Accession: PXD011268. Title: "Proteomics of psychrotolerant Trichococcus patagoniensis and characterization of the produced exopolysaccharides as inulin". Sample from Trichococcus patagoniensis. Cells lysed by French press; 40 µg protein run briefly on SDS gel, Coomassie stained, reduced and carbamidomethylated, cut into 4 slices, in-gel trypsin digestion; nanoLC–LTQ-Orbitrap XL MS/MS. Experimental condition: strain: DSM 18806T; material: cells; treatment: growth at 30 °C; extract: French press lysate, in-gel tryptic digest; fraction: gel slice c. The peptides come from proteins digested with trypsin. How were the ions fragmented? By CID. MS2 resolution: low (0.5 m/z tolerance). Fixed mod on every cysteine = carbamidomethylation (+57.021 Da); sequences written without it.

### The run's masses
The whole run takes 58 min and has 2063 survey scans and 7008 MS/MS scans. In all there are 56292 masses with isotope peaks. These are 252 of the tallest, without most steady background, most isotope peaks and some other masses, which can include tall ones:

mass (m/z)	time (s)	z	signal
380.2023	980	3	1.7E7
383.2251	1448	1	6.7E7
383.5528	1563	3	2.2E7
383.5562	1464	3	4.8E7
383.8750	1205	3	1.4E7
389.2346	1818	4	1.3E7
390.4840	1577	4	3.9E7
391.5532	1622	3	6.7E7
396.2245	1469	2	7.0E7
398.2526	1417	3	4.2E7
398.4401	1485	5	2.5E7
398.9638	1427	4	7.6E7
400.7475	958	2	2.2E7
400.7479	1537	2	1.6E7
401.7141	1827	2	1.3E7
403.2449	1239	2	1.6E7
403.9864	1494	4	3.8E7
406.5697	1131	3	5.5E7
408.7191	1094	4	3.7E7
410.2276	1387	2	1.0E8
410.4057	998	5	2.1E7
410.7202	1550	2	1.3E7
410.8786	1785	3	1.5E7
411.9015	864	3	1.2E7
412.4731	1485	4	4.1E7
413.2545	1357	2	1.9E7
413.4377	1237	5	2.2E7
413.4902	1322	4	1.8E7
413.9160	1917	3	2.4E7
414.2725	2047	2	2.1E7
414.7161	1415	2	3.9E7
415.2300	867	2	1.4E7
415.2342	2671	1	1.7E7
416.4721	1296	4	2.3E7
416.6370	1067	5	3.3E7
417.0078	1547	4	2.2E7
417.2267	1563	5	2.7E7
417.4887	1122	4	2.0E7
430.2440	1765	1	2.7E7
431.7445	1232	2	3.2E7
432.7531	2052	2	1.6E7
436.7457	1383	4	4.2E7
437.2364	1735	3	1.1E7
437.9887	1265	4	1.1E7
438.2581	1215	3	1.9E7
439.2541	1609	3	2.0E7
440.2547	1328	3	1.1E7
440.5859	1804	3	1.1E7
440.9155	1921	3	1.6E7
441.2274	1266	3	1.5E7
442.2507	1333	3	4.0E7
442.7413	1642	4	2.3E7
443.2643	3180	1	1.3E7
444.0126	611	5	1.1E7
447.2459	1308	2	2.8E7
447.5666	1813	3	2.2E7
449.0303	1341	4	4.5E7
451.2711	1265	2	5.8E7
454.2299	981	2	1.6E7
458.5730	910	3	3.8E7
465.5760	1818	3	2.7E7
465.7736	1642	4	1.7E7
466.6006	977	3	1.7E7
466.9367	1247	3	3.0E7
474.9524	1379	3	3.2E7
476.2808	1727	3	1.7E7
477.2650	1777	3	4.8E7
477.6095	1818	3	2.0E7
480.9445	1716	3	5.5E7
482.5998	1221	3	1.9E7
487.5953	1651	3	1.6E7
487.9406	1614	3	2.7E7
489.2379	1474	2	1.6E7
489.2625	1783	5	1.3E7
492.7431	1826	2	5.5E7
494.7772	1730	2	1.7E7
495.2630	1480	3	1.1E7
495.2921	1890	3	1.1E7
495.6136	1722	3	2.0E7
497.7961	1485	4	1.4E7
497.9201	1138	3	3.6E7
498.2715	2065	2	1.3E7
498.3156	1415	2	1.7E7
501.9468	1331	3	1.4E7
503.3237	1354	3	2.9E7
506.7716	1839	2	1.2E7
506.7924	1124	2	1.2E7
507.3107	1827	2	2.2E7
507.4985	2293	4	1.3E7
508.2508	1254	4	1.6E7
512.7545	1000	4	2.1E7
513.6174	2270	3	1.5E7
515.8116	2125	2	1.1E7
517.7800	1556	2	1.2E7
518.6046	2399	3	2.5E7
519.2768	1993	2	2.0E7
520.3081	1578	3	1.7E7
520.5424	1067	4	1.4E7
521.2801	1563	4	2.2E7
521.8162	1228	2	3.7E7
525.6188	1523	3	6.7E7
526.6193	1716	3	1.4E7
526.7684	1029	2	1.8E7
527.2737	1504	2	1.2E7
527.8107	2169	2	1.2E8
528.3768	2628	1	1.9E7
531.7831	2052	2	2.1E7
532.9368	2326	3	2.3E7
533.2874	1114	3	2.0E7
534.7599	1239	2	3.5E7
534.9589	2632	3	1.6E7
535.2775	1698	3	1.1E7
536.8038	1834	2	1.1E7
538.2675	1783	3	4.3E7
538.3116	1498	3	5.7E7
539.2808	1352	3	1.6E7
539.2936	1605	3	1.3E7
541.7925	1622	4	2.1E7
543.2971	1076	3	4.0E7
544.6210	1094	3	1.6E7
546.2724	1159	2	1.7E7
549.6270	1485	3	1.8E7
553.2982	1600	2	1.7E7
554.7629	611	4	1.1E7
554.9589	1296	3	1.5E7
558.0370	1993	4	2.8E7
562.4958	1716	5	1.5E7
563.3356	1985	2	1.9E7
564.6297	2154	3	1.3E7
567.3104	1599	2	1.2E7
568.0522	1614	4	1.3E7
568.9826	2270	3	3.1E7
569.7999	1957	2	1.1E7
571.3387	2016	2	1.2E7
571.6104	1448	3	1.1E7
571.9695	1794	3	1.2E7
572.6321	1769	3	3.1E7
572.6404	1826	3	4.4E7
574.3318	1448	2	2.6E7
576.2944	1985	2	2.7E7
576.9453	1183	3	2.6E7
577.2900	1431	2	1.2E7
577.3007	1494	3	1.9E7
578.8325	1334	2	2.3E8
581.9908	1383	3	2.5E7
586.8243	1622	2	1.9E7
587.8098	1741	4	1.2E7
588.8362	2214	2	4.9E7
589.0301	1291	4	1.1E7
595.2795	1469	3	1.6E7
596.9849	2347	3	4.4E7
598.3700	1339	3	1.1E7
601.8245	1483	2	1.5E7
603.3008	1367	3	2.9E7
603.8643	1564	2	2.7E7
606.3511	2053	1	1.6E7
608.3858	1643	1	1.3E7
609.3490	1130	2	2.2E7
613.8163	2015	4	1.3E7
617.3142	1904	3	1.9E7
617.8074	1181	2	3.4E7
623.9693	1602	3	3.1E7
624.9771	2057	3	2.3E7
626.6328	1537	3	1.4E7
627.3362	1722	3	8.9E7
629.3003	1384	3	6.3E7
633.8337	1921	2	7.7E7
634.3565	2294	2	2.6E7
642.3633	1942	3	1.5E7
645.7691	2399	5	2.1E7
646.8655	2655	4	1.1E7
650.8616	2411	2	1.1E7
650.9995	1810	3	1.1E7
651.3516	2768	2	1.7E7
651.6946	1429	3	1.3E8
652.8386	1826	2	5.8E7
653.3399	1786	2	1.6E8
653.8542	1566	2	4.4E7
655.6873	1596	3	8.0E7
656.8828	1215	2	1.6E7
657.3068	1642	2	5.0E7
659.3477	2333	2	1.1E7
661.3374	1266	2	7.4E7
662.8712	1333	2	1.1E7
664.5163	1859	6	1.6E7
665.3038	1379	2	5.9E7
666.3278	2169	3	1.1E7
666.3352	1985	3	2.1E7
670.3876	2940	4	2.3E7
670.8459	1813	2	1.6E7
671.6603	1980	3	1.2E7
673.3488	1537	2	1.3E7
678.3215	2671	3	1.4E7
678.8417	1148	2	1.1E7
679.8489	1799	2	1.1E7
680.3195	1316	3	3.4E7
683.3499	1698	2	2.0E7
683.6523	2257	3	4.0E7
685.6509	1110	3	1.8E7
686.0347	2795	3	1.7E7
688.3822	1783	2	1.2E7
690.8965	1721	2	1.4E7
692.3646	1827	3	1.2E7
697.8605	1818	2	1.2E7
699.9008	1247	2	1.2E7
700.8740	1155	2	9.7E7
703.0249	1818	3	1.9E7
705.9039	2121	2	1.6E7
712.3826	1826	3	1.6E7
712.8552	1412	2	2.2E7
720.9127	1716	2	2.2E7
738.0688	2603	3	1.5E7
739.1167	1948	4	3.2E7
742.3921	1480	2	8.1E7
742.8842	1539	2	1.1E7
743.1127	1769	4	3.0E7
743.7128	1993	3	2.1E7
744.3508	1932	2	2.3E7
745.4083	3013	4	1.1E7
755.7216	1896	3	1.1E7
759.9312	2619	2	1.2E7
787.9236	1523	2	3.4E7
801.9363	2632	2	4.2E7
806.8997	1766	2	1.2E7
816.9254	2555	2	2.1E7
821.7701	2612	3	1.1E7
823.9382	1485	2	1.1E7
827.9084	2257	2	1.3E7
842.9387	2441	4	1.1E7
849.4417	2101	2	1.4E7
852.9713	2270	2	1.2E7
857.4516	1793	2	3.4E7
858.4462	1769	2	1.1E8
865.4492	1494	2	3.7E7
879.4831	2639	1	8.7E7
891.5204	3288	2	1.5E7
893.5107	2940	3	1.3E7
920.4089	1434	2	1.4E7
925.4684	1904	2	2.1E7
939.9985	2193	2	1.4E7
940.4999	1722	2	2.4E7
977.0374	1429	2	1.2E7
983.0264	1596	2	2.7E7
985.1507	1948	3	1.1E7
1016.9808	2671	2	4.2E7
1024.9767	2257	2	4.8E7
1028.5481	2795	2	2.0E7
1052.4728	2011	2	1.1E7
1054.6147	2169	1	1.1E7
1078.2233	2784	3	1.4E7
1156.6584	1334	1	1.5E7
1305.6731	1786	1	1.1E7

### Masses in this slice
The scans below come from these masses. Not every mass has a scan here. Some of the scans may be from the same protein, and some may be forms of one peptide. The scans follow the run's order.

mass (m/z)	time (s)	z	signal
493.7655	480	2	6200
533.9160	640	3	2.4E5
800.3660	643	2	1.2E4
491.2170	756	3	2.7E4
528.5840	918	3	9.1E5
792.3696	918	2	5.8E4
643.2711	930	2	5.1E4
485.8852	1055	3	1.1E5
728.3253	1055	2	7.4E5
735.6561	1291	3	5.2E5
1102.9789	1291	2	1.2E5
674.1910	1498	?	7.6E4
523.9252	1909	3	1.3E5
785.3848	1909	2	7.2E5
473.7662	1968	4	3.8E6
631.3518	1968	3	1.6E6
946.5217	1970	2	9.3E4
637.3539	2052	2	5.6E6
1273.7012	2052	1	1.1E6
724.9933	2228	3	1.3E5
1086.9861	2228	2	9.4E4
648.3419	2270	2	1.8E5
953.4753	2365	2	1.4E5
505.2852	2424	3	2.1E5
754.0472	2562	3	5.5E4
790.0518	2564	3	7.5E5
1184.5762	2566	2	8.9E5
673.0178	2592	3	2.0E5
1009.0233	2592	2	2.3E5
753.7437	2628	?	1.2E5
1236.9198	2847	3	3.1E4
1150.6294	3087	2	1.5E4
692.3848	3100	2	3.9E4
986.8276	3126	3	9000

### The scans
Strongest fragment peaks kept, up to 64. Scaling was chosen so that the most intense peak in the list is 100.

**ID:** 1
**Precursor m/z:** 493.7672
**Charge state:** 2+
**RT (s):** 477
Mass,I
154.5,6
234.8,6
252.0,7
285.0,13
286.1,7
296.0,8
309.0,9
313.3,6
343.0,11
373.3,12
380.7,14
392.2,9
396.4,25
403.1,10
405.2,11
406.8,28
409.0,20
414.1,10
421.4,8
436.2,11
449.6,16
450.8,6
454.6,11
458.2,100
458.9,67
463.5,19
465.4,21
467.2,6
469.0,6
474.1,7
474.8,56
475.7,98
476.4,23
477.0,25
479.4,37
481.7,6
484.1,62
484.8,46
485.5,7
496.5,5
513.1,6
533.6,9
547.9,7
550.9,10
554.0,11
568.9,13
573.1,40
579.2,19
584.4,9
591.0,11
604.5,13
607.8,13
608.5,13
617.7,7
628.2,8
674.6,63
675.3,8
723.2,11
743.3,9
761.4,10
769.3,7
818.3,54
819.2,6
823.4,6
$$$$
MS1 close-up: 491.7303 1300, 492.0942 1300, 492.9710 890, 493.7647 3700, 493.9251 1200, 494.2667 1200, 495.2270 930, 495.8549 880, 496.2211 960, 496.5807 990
Fragment ions: 285.0 a4, 403.1 y4, 414.1 b5, 458.2 y10^2, 474.1 y5, 484.8 parent-H2O^2, 513.1 b6, 573.1 y6, 584.4 b7, 674.6 y7, 743.3 y8-H2O, 761.4 y8, 769.3 b9, 818.3 y9, 819.2 y9 M+1, 823.4 b10-NH3
Rank 1: APGSTVAGQAK (99%)
From: Phosphate acetyltransferase (C8U37_12332, A0A2T5IBR3)

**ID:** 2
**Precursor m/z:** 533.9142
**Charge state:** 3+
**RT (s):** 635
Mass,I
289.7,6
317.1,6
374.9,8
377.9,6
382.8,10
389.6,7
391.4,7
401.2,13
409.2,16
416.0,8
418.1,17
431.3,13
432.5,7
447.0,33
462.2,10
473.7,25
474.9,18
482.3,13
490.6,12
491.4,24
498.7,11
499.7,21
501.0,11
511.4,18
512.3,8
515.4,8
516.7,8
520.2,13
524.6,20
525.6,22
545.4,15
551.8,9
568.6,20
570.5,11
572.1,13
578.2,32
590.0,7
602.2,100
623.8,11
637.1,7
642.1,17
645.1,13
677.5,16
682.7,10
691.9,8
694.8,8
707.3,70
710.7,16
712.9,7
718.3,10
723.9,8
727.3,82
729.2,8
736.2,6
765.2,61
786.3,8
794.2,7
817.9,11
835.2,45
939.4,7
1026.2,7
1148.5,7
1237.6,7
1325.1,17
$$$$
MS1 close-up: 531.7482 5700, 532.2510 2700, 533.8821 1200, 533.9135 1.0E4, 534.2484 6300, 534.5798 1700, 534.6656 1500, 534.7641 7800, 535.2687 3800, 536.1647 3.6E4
Fragment ions: 289.7 y5^2, 409.2 y7-H2O^2, 418.1 y7^2, 447.0 b8^2, 490.6 y8-H2O^2, 499.7 y8^2, 568.6 b10^2, 578.2 y5, 602.2 b6, 642.1 b11^2, 682.7 b12-H2O^2, 691.9 b12^2, 707.3 y6, 718.3 b13-H2O^2, 727.3 b13^2, 736.2 y13^2, 765.2 b7, 835.2 y7, 1237.6 y11-H2O
Rank 1: KSEDAAYQENM[+15.9949]VAK (99%)
From: Major membrane immunogen (Membrane-anchored lipoprotein) (C8U37_11116, A0A2T5IJG5)

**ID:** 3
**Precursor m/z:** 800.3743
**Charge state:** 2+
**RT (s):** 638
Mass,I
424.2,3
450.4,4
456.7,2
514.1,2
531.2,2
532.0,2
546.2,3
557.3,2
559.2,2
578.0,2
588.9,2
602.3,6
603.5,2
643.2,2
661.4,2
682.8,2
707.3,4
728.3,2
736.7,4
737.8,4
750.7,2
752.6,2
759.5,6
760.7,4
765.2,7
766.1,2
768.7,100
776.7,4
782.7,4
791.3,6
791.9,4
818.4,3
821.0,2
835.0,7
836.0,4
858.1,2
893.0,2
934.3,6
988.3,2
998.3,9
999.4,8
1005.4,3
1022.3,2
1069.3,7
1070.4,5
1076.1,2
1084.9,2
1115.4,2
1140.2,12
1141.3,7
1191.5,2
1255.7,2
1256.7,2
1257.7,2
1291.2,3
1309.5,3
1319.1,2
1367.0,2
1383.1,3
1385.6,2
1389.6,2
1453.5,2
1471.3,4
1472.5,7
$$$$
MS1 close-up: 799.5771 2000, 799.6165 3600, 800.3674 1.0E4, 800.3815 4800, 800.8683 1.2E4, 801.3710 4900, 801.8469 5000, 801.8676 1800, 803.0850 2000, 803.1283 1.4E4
The same neutral mass as scan 2, in a different charge state and at about the same time. Shared peaks include that scan's b6, b7, y5 and y6.
Fragment ions: 514.1 b5-NH3, 578.0 y5, 602.3 b6, 707.3 y6, 765.2 b7, 766.1 b7 M+1, 791.3 parent-H2O^2, 998.3 y8, 1005.4 b9-NH3, 1022.3 b9, 1069.3 y9, 1070.4 y9 M+1, 1140.2 y10, 1141.3 y10 M+1, 1471.3 y13
Rank 1: KSEDAAYQENM[+15.9949]VAK (99%)
From: Major membrane immunogen (Membrane-anchored lipoprotein) (C8U37_11116, A0A2T5IJG5)

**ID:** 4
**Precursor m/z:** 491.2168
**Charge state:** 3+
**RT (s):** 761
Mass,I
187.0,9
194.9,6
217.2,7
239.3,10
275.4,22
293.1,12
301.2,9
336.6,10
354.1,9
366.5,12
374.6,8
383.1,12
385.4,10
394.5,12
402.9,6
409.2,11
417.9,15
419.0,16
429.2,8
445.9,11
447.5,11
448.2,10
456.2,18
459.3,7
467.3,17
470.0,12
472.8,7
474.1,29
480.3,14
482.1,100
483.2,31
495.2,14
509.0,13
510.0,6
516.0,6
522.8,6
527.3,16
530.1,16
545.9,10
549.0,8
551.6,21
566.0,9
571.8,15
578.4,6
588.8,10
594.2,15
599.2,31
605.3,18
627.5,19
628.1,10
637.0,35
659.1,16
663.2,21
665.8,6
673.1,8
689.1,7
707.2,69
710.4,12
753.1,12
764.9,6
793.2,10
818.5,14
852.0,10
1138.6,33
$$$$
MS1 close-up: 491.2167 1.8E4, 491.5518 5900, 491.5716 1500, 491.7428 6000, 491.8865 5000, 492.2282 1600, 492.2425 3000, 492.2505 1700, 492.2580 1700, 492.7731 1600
Compared with scan 2, this peptide measures about 128.09 Da lighter. Shared peaks include that scan's y6. Moved by the same mass, divided by the ion's charge: that scan's b6 to 474.1 (b5 here), b7 to 637.0 (b6 here), b8^2 to 383.1 (b7^2 here), b13^2 to 663.2 (b12^2 here), y7^2 to 354.1 (y6^2 here).
Fragment ions: 217.2 b2, 354.1 y6^2, 383.1 b7^2, 402.9 b4, 447.5 b8^2, 474.1 b5, 628.1 y11^2 or b11^2, 637.0 b6, 663.2 b12^2, 689.1 y6-H2O, 707.2 y6
Rank 1: SEDAAYQENM[+15.9949]VAK (99%)
From: Major membrane immunogen (Membrane-anchored lipoprotein) (C8U37_11116, A0A2T5IJG5)

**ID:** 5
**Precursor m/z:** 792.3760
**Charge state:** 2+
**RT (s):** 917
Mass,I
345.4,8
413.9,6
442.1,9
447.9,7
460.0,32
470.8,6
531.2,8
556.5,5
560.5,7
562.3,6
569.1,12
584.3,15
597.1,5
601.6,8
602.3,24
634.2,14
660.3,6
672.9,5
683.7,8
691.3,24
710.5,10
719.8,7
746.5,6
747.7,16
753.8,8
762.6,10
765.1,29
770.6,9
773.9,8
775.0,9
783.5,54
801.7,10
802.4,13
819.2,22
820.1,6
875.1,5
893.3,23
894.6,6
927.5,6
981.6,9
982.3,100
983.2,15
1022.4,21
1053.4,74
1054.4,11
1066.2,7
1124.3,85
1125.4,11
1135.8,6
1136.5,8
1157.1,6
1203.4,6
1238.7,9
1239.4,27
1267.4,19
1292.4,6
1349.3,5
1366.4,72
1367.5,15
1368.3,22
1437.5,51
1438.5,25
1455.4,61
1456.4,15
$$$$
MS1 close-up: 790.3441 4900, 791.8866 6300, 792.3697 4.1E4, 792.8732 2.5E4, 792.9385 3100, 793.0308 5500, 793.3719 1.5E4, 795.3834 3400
Compared with scan 2, this peptide measures about 15.98 Da lighter. The peaks in common include scan 2's b6 and b7. Moved by the same mass, divided by the ion's charge: that scan's b11^2 to 634.2, b12^2 to 683.7, y5 to 562.3, y6 to 691.3, y7 to 819.2.
Fragment ions: 442.1 b4-H2O, 447.9 y4, 460.0 b4, 531.2 b5, 562.3 y5, 584.3 b6-H2O, 602.3 b6, 634.2 b11^2, 683.7 b12^2, 691.3 y6, 765.1 b7, 783.5 parent-H2O^2, 819.2 y7, 820.1 y7 M+1, 875.1 b8-H2O, 893.3 b8, 982.3 y8, 983.2 y8 M+1, 1022.4 b9, 1053.4 y9, 1054.4 y9 M+1, 1124.3 y10, 1125.4 y10 M+1, 1136.5 b10, 1239.4 y11, 1267.4 b11, 1349.3 b12-NH3, 1366.4 b12, 1367.5 b12 M+1, 1368.3 y12, 1437.5 b13, 1438.5 b13 M+1, 1455.4 y13, 1456.4 y13 M+1
Rank 1: KSEDAAYQENMVAK (99%)
From: Major membrane immunogen (Membrane-anchored lipoprotein) (C8U37_11116, A0A2T5IJG5)

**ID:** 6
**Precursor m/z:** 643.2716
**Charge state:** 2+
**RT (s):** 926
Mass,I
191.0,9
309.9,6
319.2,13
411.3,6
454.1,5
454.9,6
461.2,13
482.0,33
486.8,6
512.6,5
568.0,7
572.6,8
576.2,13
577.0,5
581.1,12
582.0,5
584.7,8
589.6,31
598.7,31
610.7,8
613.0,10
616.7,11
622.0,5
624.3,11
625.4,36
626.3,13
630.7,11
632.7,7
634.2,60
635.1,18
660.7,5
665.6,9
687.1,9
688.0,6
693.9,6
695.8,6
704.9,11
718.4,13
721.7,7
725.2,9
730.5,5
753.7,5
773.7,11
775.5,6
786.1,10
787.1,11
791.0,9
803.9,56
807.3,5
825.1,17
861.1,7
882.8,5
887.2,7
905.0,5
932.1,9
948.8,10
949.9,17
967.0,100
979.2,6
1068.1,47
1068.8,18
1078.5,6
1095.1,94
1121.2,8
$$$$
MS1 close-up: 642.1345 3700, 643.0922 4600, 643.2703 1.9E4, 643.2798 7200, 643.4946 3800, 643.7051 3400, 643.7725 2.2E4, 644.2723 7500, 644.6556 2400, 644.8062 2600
Fragment ions: 191.0 y2, 482.0 y4, 581.1 y5, 582.0 y5 M+1, 598.7 b10^2, 634.2 parent-H2O^2, 704.9 b6, 786.1 b7-H2O, 787.1 b7-NH3, 803.9 b7, 825.1 y7, 949.9 b8-NH3, 967.0 b8, 1068.1 y9, 1095.1 b9
Rank 1: GCNEEDVYKTA (99%)
From: Phosphate acetyltransferase (C8U37_12332, A0A2T5IBR3)

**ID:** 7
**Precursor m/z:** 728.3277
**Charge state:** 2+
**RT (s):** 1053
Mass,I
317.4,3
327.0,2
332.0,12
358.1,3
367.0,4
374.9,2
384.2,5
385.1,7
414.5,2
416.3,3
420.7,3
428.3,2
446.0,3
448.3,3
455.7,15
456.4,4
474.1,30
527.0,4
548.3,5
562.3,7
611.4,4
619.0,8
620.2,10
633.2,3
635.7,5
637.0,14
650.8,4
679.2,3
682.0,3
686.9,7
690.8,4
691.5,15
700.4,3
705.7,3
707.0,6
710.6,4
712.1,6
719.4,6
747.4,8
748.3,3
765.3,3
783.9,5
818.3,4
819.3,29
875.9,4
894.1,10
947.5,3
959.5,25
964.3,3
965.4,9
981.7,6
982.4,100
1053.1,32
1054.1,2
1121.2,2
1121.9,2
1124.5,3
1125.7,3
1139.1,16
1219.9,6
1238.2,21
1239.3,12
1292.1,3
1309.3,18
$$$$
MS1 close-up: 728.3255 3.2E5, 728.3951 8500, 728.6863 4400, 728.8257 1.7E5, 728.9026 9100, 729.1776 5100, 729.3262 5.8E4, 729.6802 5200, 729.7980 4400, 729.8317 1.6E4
Against scan 4, this peptide measures about 15.99 Da lighter. Recurring here: that scan's b5 and b6. Shifted by that mass: scan 4's y6 to 691.5.
Fragment ions: 332.0 b3, 374.9 a4, 446.0 a5, 474.1 b5, 562.3 y5, 619.0 b6-H2O, 620.2 y11^2, 637.0 b6, 691.5 y6, 765.3 b7, 819.3 y7, 894.1 b8, 964.3 y8-H2O, 965.4 y8-NH3, 982.4 y8, 1053.1 y9, 1054.1 y9 M+1, 1121.2 b10-H2O, 1124.5 y10, 1139.1 b10, 1238.2 b11, 1309.3 b12
Rank 1: SEDAAYQENMVAK (99%)
From: Major membrane immunogen (Membrane-anchored lipoprotein) (C8U37_11116, A0A2T5IJG5)

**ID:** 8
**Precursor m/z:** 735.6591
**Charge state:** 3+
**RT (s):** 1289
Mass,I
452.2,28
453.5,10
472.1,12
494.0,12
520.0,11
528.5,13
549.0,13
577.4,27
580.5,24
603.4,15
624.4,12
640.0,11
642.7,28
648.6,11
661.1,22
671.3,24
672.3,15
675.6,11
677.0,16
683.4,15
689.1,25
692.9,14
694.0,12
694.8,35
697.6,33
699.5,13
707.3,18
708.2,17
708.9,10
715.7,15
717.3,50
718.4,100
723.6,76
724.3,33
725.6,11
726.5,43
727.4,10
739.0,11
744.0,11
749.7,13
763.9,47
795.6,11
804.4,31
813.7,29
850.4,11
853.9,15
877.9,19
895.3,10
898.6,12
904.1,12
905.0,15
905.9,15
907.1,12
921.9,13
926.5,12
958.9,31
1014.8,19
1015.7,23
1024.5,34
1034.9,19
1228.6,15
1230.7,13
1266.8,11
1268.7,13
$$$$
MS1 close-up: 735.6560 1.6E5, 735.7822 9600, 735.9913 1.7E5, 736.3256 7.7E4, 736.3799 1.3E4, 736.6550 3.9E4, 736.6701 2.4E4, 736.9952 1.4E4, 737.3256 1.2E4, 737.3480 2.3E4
Fragment ions: 452.2 y3, 661.1 b7, 715.7 y11^2, 804.4 b15-H2O^2, 813.7 b15^2, 958.9 b17^2
Rank 1: SATDNATNM[+15.9949]INDM[+15.9949]TIQYNR (90%)
From: ATP synthase gamma chain (atpG, A0A2T5IN58)

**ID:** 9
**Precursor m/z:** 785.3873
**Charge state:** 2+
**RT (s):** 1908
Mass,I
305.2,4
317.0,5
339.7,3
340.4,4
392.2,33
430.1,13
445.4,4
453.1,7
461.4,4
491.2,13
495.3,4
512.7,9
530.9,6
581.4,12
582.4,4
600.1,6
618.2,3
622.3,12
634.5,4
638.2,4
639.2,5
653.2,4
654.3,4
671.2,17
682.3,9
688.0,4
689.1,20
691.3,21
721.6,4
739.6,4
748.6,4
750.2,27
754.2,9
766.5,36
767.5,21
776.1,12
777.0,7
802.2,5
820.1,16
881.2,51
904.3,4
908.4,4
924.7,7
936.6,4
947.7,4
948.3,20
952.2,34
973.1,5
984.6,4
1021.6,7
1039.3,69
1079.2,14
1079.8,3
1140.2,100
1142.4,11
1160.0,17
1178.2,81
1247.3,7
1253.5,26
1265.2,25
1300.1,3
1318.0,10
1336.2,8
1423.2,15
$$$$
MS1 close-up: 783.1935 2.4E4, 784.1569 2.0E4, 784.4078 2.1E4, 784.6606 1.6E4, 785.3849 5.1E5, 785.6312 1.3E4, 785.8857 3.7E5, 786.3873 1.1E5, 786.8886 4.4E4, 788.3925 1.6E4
Fragment ions: 305.2 y3, 317.0 b3, 392.2 y4, 430.1 b4, 491.2 y5, 530.9 b5, 600.1 b6-H2O, 618.2 b6, 622.3 y6, 671.2 b7-H2O, 682.3 y13-H2O^2, 689.1 b7, 691.3 y13^2, 750.2 y7, 776.1 parent-H2O^2, 802.2 b8-H2O, 820.1 b8, 881.2 y8, 948.3 b9, 952.2 y9, 1039.3 y10, 1079.2 b10, 1140.2 y11, 1178.2 b11, 1247.3 b12-H2O, 1253.5 y12, 1265.2 b12
Rank 1: TSQITSAMQMVSASK (99%)
From: ATP synthase gamma chain (atpG, A0A2T5IN58)

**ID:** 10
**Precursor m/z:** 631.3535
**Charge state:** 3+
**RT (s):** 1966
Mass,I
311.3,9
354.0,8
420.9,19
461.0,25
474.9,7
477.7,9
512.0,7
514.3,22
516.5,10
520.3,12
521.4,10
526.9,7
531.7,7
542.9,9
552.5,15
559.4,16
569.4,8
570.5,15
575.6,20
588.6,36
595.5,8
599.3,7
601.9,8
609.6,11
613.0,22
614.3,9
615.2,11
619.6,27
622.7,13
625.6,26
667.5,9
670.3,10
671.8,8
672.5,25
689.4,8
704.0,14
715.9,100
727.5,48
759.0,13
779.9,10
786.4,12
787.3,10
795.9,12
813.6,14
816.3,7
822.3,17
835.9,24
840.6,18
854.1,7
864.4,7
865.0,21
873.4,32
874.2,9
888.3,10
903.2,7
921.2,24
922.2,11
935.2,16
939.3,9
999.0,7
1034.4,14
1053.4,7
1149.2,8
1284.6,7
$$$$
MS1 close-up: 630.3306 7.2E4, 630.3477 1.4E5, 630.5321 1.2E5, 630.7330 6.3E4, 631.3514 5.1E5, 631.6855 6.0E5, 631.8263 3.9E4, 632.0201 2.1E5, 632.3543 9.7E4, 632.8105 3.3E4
Fragment ions: 420.9 y8^2, 477.7 y9^2 or y14^3, 512.0 y10-H2O^2, 514.3 y5, 526.9 b10^2, 569.4 y16^3, 570.5 y11^2, 588.6 y17^3, 625.6 parent-H2O^3, 670.3 y6, 672.5 y13^2, 715.9 y14^2, 727.5 y7, 779.9 y15^2, 840.6 y8, 873.4 b17^2
Rank 1: EGFKSGFVSIIGRPNVGK (99%)
From: GTPase Era (era, A0A2T5IKB9)

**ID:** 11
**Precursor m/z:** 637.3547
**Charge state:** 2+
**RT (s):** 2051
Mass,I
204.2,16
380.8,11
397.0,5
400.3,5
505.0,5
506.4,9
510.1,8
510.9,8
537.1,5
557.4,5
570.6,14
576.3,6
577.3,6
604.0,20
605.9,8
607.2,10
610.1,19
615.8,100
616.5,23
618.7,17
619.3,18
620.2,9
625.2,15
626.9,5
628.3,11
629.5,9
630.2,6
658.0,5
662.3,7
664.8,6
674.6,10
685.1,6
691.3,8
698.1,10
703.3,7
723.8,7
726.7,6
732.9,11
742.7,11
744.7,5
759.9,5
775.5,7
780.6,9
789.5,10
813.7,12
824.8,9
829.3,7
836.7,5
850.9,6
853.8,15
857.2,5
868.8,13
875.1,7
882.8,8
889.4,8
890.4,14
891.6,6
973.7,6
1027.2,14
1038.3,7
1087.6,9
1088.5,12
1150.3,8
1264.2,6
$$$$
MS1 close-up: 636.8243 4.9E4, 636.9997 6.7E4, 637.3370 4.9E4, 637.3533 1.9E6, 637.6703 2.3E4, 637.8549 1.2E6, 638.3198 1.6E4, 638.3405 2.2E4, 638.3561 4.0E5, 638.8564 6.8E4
Fragment ions: 628.3 parent-H2O^2, 703.3 y6
Rank 1: TAIITANQTLLD (90%)
From: Phosphate acetyltransferase (C8U37_12332, A0A2T5IBR3)

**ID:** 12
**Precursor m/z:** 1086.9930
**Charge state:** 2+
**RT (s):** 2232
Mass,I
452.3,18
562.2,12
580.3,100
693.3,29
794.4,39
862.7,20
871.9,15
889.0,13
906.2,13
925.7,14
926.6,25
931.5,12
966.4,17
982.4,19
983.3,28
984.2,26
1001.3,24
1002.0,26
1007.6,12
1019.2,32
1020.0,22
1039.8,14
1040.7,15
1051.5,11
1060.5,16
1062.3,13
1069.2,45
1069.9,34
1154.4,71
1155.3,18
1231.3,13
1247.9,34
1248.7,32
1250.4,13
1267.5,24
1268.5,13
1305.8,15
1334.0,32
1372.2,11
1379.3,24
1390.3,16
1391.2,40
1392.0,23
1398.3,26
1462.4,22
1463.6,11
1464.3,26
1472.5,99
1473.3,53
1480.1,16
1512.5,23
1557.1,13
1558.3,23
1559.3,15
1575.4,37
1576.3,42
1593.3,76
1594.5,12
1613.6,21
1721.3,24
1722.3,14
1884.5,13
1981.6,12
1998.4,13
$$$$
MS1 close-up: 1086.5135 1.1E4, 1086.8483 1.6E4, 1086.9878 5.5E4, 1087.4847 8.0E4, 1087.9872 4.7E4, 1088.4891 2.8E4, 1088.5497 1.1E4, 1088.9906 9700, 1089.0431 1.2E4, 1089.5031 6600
Fragment ions: 452.3 y3, 562.2 y4-H2O, 580.3 y4, 693.3 y5, 794.4 y6, 906.2 b9, 1001.3 b10-H2O, 1019.2 b10, 1154.4 y9, 1155.3 y9 M+1, 1231.3 b12-NH3, 1250.4 y10-NH3, 1267.5 y10, 1268.5 y10 M+1, 1379.3 b13, 1398.3 y11, 1462.4 b14-H2O, 1463.6 b14-H2O M+1, 1512.5 y12, 1575.4 b15-H2O, 1593.3 b15, 1594.5 b15 M+1, 1613.6 y13, 1884.5 b17, 1981.6 b18-NH3
Rank 1: SATDNATNMINDMTIQYNR (99%)
From: ATP synthase gamma chain (atpG, A0A2T5IN58)

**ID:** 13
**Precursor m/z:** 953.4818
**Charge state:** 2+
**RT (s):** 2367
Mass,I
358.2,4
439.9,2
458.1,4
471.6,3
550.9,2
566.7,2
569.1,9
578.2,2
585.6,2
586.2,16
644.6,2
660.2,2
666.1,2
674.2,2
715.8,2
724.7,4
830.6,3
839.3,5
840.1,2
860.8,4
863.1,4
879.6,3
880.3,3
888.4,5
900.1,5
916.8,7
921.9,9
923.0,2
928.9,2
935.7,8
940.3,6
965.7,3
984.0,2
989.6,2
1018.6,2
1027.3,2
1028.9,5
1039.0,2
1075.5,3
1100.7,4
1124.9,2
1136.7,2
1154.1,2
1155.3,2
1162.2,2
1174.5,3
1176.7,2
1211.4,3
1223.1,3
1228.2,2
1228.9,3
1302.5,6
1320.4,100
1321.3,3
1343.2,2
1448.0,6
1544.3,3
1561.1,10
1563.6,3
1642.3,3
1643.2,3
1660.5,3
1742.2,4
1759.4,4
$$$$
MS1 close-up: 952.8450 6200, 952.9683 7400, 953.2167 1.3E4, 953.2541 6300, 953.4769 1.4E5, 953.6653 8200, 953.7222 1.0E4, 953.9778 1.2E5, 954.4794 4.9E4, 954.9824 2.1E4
Fragment ions: 569.1 b5-NH3, 586.2 b5, 660.2 y6, 666.1 b6-NH3, 839.3 y15^2, 888.4 y8, 900.1 b8-NH3, 1302.5 y12-H2O, 1320.4 y12, 1321.3 y12 M+1, 1563.6 y14, 1660.5 b15
Rank 1: DLNDQPSFTEVSDIVVK (99%)
From: ATP synthase gamma chain (atpG, A0A2T5IN58)

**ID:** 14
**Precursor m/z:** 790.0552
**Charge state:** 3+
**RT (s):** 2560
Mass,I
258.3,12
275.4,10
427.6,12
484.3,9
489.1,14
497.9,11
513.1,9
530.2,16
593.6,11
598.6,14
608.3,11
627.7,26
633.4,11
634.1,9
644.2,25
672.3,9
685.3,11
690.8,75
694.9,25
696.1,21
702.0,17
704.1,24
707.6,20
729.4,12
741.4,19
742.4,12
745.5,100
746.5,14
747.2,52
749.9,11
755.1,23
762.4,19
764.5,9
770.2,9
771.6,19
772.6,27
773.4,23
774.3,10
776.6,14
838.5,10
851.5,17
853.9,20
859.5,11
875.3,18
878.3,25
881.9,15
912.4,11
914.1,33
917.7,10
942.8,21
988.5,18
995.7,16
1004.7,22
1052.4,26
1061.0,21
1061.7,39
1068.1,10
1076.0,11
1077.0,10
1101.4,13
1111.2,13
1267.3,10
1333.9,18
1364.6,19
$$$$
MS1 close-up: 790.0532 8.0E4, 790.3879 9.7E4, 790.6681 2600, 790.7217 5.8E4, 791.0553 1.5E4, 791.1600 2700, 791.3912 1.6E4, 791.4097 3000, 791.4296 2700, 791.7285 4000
Fragment ions: 598.6 b10^2, 634.1 b11^2, 685.3 y6-H2O, 690.8 b12^2, 747.2 b13^2, 875.3 y8, 988.5 y9, 1061.7 b19^2, 1076.0 y19^2, 1101.4 y10
Rank 1: GCNEEDVYKTAIITANQTLLD (90%)
From: Phosphate acetyltransferase (C8U37_12332, A0A2T5IBR3)

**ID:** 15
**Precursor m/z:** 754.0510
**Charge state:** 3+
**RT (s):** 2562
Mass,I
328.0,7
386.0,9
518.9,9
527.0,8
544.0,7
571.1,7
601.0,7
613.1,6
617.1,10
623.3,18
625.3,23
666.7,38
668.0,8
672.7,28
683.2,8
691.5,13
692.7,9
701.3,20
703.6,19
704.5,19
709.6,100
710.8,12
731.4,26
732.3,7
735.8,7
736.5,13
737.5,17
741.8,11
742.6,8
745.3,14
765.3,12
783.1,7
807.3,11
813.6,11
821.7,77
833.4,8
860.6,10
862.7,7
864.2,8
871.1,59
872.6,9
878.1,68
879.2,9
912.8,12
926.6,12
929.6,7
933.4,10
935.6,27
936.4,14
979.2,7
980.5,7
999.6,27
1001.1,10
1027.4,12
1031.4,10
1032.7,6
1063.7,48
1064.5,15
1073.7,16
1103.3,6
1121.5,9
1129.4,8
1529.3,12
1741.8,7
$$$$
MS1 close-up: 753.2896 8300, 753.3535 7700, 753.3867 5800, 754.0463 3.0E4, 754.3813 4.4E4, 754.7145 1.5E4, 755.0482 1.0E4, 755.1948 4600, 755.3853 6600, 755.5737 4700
Fragment ions: 518.9 y4, 601.0 y5-NH3, 691.5 y12^2, 701.3 b14^2, 731.4 y6 or b8, 765.3 y13^2 or b15^2, 821.7 b16^2, 871.1 b17^2, 878.1 b9, 879.2 b9 M+1, 935.6 b18^2, 979.2 y17-H2O^2, 1027.4 y9-NH3, 1063.7 b20^2, 1103.3 b11, 1529.3 b15 or y13, 1741.8 b17
Rank 1: AGVGPADYFPQLNAQLVEKQD (85%)
From: Major membrane immunogen (Membrane-anchored lipoprotein) (C8U37_11116, A0A2T5IJG5)

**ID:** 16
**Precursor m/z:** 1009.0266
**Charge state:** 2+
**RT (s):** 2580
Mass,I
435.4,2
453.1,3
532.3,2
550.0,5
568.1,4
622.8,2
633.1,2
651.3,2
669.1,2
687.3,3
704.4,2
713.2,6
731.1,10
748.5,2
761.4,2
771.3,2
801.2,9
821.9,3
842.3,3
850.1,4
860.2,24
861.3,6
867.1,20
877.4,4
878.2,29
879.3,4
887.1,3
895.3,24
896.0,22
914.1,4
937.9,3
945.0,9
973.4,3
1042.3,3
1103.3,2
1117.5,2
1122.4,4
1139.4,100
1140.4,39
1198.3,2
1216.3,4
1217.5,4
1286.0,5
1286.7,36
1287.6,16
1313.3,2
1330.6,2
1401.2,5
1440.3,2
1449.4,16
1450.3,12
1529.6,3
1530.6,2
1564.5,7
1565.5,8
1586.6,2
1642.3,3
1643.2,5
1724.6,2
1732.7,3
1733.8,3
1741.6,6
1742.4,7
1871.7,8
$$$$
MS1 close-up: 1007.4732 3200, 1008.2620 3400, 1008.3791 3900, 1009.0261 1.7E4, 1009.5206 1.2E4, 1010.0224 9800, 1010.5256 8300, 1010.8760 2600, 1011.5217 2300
Against scan 15, the neutral mass is about 243.09 Da lighter. The peaks in common include that scan's b9, b11 and b17.
Fragment ions: 453.1 b6, 550.0 b7-H2O, 568.1 b7, 687.3 y6, 713.2 b8-H2O, 731.1 b8, 801.2 y7, 860.2 b9-H2O, 861.3 b9-H2O M+1, 867.1 y15^2, 878.2 b9, 879.3 b9 M+1, 895.3 y16^2, 945.0 y17^2, 973.4 y18^2, 1042.3 y9, 1103.3 b11, 1122.4 y10-NH3, 1139.4 y10, 1140.4 y10 M+1, 1198.3 b12-H2O, 1216.3 b12, 1217.5 b12 M+1, 1286.7 y11, 1287.6 y11 M+1, 1330.6 b13, 1449.4 y12, 1450.3 y12 M+1, 1529.6 b15, 1530.6 b15 M+1, 1564.5 y13, 1565.5 y13 M+1, 1724.6 b17-NH3, 1732.7 y15, 1733.8 y15 M+1, 1741.6 b17, 1742.4 b17 M+1, 1871.7 y17-NH3
Rank 1: AGVGPADYFPQLNAQLVEK (99%)
From: Major membrane immunogen (Membrane-anchored lipoprotein) (C8U37_11116, A0A2T5IJG5)

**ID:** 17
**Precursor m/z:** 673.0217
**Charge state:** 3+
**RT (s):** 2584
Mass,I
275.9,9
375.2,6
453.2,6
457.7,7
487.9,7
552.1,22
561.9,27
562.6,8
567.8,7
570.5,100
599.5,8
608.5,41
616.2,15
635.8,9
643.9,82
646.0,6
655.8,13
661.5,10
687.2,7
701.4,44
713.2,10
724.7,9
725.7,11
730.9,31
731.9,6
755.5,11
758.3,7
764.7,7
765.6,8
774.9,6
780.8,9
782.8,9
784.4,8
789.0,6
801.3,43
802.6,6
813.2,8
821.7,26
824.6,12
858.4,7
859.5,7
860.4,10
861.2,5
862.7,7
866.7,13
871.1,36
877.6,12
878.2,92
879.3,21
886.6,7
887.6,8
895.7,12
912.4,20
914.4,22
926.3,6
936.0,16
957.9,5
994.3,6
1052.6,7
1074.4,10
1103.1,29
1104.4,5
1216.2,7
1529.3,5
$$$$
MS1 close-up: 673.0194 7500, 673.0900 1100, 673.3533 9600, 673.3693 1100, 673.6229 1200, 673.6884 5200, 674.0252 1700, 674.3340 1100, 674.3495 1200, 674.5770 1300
Same neutral mass as scan 16, at another charge and at about the same time. The peaks in common include scan 16's b6, b8, b9, y6, y7, y15^2 and y16^2.
Fragment ions: 275.9 y2, 375.2 y3, 453.2 b6, 457.7 y8^2, 552.1 b11^2, 570.5 y10^2, 608.5 b12^2, 616.2 y5, 643.9 y11^2, 687.2 y6, 701.4 b14^2, 713.2 b8-H2O, 725.7 y12^2, 730.9 b8, 731.9 b8 M+1, 782.8 y13^2, 801.3 y7, 821.7 b16^2, 866.7 y15^2, 871.1 b17^2, 878.2 b9, 879.3 b9 M+1, 895.7 y16^2, 914.4 y8, 936.0 b18^2 or y17-H2O^2
Rank 1: AGVGPADYFPQLNAQLVEK (99%)
From: Major membrane immunogen (Membrane-anchored lipoprotein) (C8U37_11116, A0A2T5IJG5)

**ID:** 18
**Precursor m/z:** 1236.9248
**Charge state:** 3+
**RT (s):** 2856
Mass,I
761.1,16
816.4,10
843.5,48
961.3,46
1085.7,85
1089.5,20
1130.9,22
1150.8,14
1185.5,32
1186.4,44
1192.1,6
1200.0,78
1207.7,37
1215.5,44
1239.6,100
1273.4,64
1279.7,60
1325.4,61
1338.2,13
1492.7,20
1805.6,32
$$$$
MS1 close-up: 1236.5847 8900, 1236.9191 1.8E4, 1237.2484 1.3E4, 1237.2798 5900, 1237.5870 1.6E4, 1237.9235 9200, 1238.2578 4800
Fragment ions: -
Rank 1: not identified

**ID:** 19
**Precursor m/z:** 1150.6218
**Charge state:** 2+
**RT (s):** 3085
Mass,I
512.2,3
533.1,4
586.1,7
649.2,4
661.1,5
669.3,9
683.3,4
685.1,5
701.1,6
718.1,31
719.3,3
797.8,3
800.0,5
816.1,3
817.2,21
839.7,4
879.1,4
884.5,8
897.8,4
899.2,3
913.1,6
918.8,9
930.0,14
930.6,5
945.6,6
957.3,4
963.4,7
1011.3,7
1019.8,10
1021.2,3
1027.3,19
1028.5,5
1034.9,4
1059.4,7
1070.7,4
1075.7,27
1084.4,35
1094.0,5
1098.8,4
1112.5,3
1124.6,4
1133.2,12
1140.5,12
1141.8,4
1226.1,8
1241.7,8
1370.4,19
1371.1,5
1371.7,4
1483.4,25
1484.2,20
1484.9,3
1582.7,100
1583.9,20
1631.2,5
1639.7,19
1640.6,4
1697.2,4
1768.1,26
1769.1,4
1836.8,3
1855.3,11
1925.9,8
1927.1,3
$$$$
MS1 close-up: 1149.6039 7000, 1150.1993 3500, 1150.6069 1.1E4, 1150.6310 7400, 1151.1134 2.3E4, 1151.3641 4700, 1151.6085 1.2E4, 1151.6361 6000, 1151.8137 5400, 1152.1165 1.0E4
Fragment ions: 533.1 y5, 586.1 y6-H2O, 661.1 y7, 669.3 b6, 701.1 y8-NH3, 718.1 y8, 817.2 y9, 884.5 b17^2, 918.8 b18-H2O^2, 1019.8 b20^2, 1027.3 b9, 1028.5 b9 M+1, 1059.4 y11, 1084.4 b21^2, 1112.5 a10, 1140.5 b10, 1241.7 b11, 1370.4 b12, 1483.4 b13, 1582.7 b14, 1583.9 b14 M+1, 1639.7 b15, 1640.6 b15 M+1, 1768.1 b17, 1769.1 b17 M+1, 1836.8 b18-H2O, 1925.9 b19
Rank 1: VRQTAITQEITEIVGGASALEN (90%)
From: ATP synthase gamma chain (atpG, A0A2T5IN58)

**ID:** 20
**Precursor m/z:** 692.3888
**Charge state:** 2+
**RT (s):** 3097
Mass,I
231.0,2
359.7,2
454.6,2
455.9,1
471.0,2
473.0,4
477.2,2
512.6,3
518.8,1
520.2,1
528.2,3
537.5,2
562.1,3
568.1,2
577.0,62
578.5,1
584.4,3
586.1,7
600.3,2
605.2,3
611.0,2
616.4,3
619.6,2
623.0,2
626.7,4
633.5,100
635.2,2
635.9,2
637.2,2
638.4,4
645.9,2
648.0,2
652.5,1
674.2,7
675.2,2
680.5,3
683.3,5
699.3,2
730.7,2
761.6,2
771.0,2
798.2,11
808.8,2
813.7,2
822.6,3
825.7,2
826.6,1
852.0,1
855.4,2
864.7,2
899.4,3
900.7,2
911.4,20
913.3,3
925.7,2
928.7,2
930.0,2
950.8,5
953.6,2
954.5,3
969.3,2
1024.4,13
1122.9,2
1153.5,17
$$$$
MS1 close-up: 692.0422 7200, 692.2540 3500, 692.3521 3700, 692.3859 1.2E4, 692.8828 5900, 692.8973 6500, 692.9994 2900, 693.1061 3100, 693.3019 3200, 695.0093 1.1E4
Fragment ions: 473.0 y4, 568.1 b6, 577.0 b11^2, 586.1 y5, 633.5 b12^2, 683.3 parent-H2O^2, 699.3 b7, 798.2 b8, 911.4 b9, 913.3 y8, 1024.4 b10, 1153.5 b11
Rank 1: RGDAAPMVIIELV (99%)
From: Large ribosomal subunit protein bL17 (rplQ, A0A2T5IP66)

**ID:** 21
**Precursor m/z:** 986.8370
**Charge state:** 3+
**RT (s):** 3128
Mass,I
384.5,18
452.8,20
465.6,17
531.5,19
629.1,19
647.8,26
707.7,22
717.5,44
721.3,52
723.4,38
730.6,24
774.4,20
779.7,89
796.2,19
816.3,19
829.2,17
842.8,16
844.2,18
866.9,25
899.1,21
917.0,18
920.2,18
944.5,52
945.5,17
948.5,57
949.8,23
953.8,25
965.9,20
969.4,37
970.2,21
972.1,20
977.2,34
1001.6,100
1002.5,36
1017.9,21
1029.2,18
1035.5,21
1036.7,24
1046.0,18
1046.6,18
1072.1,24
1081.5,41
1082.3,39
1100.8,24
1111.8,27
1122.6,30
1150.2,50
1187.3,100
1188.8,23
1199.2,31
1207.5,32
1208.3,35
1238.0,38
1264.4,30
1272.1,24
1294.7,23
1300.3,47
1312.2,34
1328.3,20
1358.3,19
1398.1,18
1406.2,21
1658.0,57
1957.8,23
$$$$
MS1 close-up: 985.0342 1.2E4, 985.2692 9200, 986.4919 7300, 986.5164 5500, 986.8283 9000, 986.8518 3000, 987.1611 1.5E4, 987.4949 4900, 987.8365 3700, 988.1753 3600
Fragment ions: 531.5 y4, 717.5 y6, 730.6 b13^2, 779.7 b14^2, 796.2 b7, 816.3 y7, 829.2 b15^2, 866.9 y25^3, 944.5 y9, 948.5 y27^3, 1001.6 y10, 1046.0 y20^2, 1081.5 y21^2, 1100.8 y11, 1150.2 y22^2, 1187.3 y12, 1207.5 y23^2, 1264.4 y24^2, 1328.3 b26^2, 1406.2 b27^2
Rank 1: DMLAIDHASNDEFVVLSVGGAVADDLRK via the M+1 peak (99%)
From: ATP synthase gamma chain (atpG, A0A2T5IN58)

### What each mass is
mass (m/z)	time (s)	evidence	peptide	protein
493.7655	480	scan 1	APGSTVAGQAK	Phosphate acetyltransferase (A0A2T5IBR3)
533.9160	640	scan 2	KSEDAAYQENM[+15.9949]VAK	Major membrane immunogen (Membrane-anchored lipoprotein) (A0A2T5IJG5)
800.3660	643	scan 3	KSEDAAYQENM[+15.9949]VAK	Major membrane immunogen (Membrane-anchored lipoprotein) (A0A2T5IJG5)
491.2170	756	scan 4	SEDAAYQENM[+15.9949]VAK	Major membrane immunogen (Membrane-anchored lipoprotein) (A0A2T5IJG5)
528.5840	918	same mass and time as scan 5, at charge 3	KSEDAAYQENMVAK	Major membrane immunogen (Membrane-anchored lipoprotein) (A0A2T5IJG5)
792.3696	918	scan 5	KSEDAAYQENMVAK	Major membrane immunogen (Membrane-anchored lipoprotein) (A0A2T5IJG5)
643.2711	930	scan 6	GCNEEDVYKTA	Phosphate acetyltransferase (A0A2T5IBR3)
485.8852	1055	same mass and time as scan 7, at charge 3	SEDAAYQENMVAK	Major membrane immunogen (Membrane-anchored lipoprotein) (A0A2T5IJG5)
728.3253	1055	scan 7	SEDAAYQENMVAK	Major membrane immunogen (Membrane-anchored lipoprotein) (A0A2T5IJG5)
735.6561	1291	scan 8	SATDNATNM[+15.9949]INDM[+15.9949]TIQYNR	atpG
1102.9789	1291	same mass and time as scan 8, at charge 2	SATDNATNM[+15.9949]INDM[+15.9949]TIQYNR	atpG
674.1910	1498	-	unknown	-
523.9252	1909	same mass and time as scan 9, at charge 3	TSQITSAMQMVSASK	atpG
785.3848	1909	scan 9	TSQITSAMQMVSASK	atpG
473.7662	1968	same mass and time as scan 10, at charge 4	EGFKSGFVSIIGRPNVGK	era
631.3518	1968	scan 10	EGFKSGFVSIIGRPNVGK	era
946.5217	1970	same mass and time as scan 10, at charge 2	EGFKSGFVSIIGRPNVGK	era
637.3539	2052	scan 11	TAIITANQTLLD	Phosphate acetyltransferase (A0A2T5IBR3)
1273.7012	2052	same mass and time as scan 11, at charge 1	TAIITANQTLLD	Phosphate acetyltransferase (A0A2T5IBR3)
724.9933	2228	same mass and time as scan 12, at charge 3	SATDNATNMINDMTIQYNR	atpG
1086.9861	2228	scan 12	SATDNATNMINDMTIQYNR	atpG
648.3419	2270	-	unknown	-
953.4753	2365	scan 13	DLNDQPSFTEVSDIVVK	atpG
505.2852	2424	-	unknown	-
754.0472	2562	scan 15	AGVGPADYFPQLNAQLVEKQD	Major membrane immunogen (Membrane-anchored lipoprotein) (A0A2T5IJG5)
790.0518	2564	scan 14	GCNEEDVYKTAIITANQTLLD	Phosphate acetyltransferase (A0A2T5IBR3)
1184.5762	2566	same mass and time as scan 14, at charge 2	GCNEEDVYKTAIITANQTLLD	Phosphate acetyltransferase (A0A2T5IBR3)
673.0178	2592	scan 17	AGVGPADYFPQLNAQLVEK	Major membrane immunogen (Membrane-anchored lipoprotein) (A0A2T5IJG5)
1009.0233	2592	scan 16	AGVGPADYFPQLNAQLVEK	Major membrane immunogen (Membrane-anchored lipoprotein) (A0A2T5IJG5)
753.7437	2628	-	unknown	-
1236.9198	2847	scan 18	unknown	-
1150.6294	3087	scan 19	VRQTAITQEITEIVGGASALEN	atpG
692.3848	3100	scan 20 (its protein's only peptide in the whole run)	RGDAAPMVIIELV	rplQ (rests on one peptide)
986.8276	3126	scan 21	DMLAIDHASNDEFVVLSVGGAVADDLRK via the M+1 peak	atpG

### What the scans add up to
- Scans 1, 6, 11 and 14: 4 peptides of Phosphate acetyltransferase (C8U37_12332, A0A2T5IBR3). These scans cover residues 288-298 and 341-361 of its 361 residues.
- Scans 2, 3, 4, 5, 7, 15, 16 and 17: 4 peptides of Major membrane immunogen (Membrane-anchored lipoprotein) (C8U37_11116, A0A2T5IJG5). These scans cover residues 103-137 of its 181 residues.
- Scans 8, 9, 12, 13, 19 and 21: 5 peptides of ATP synthase gamma chain (atpG, A0A2T5IN58). These scans cover residues 18-32, 118-145, 156-172 and 266-306 of its 306 residues.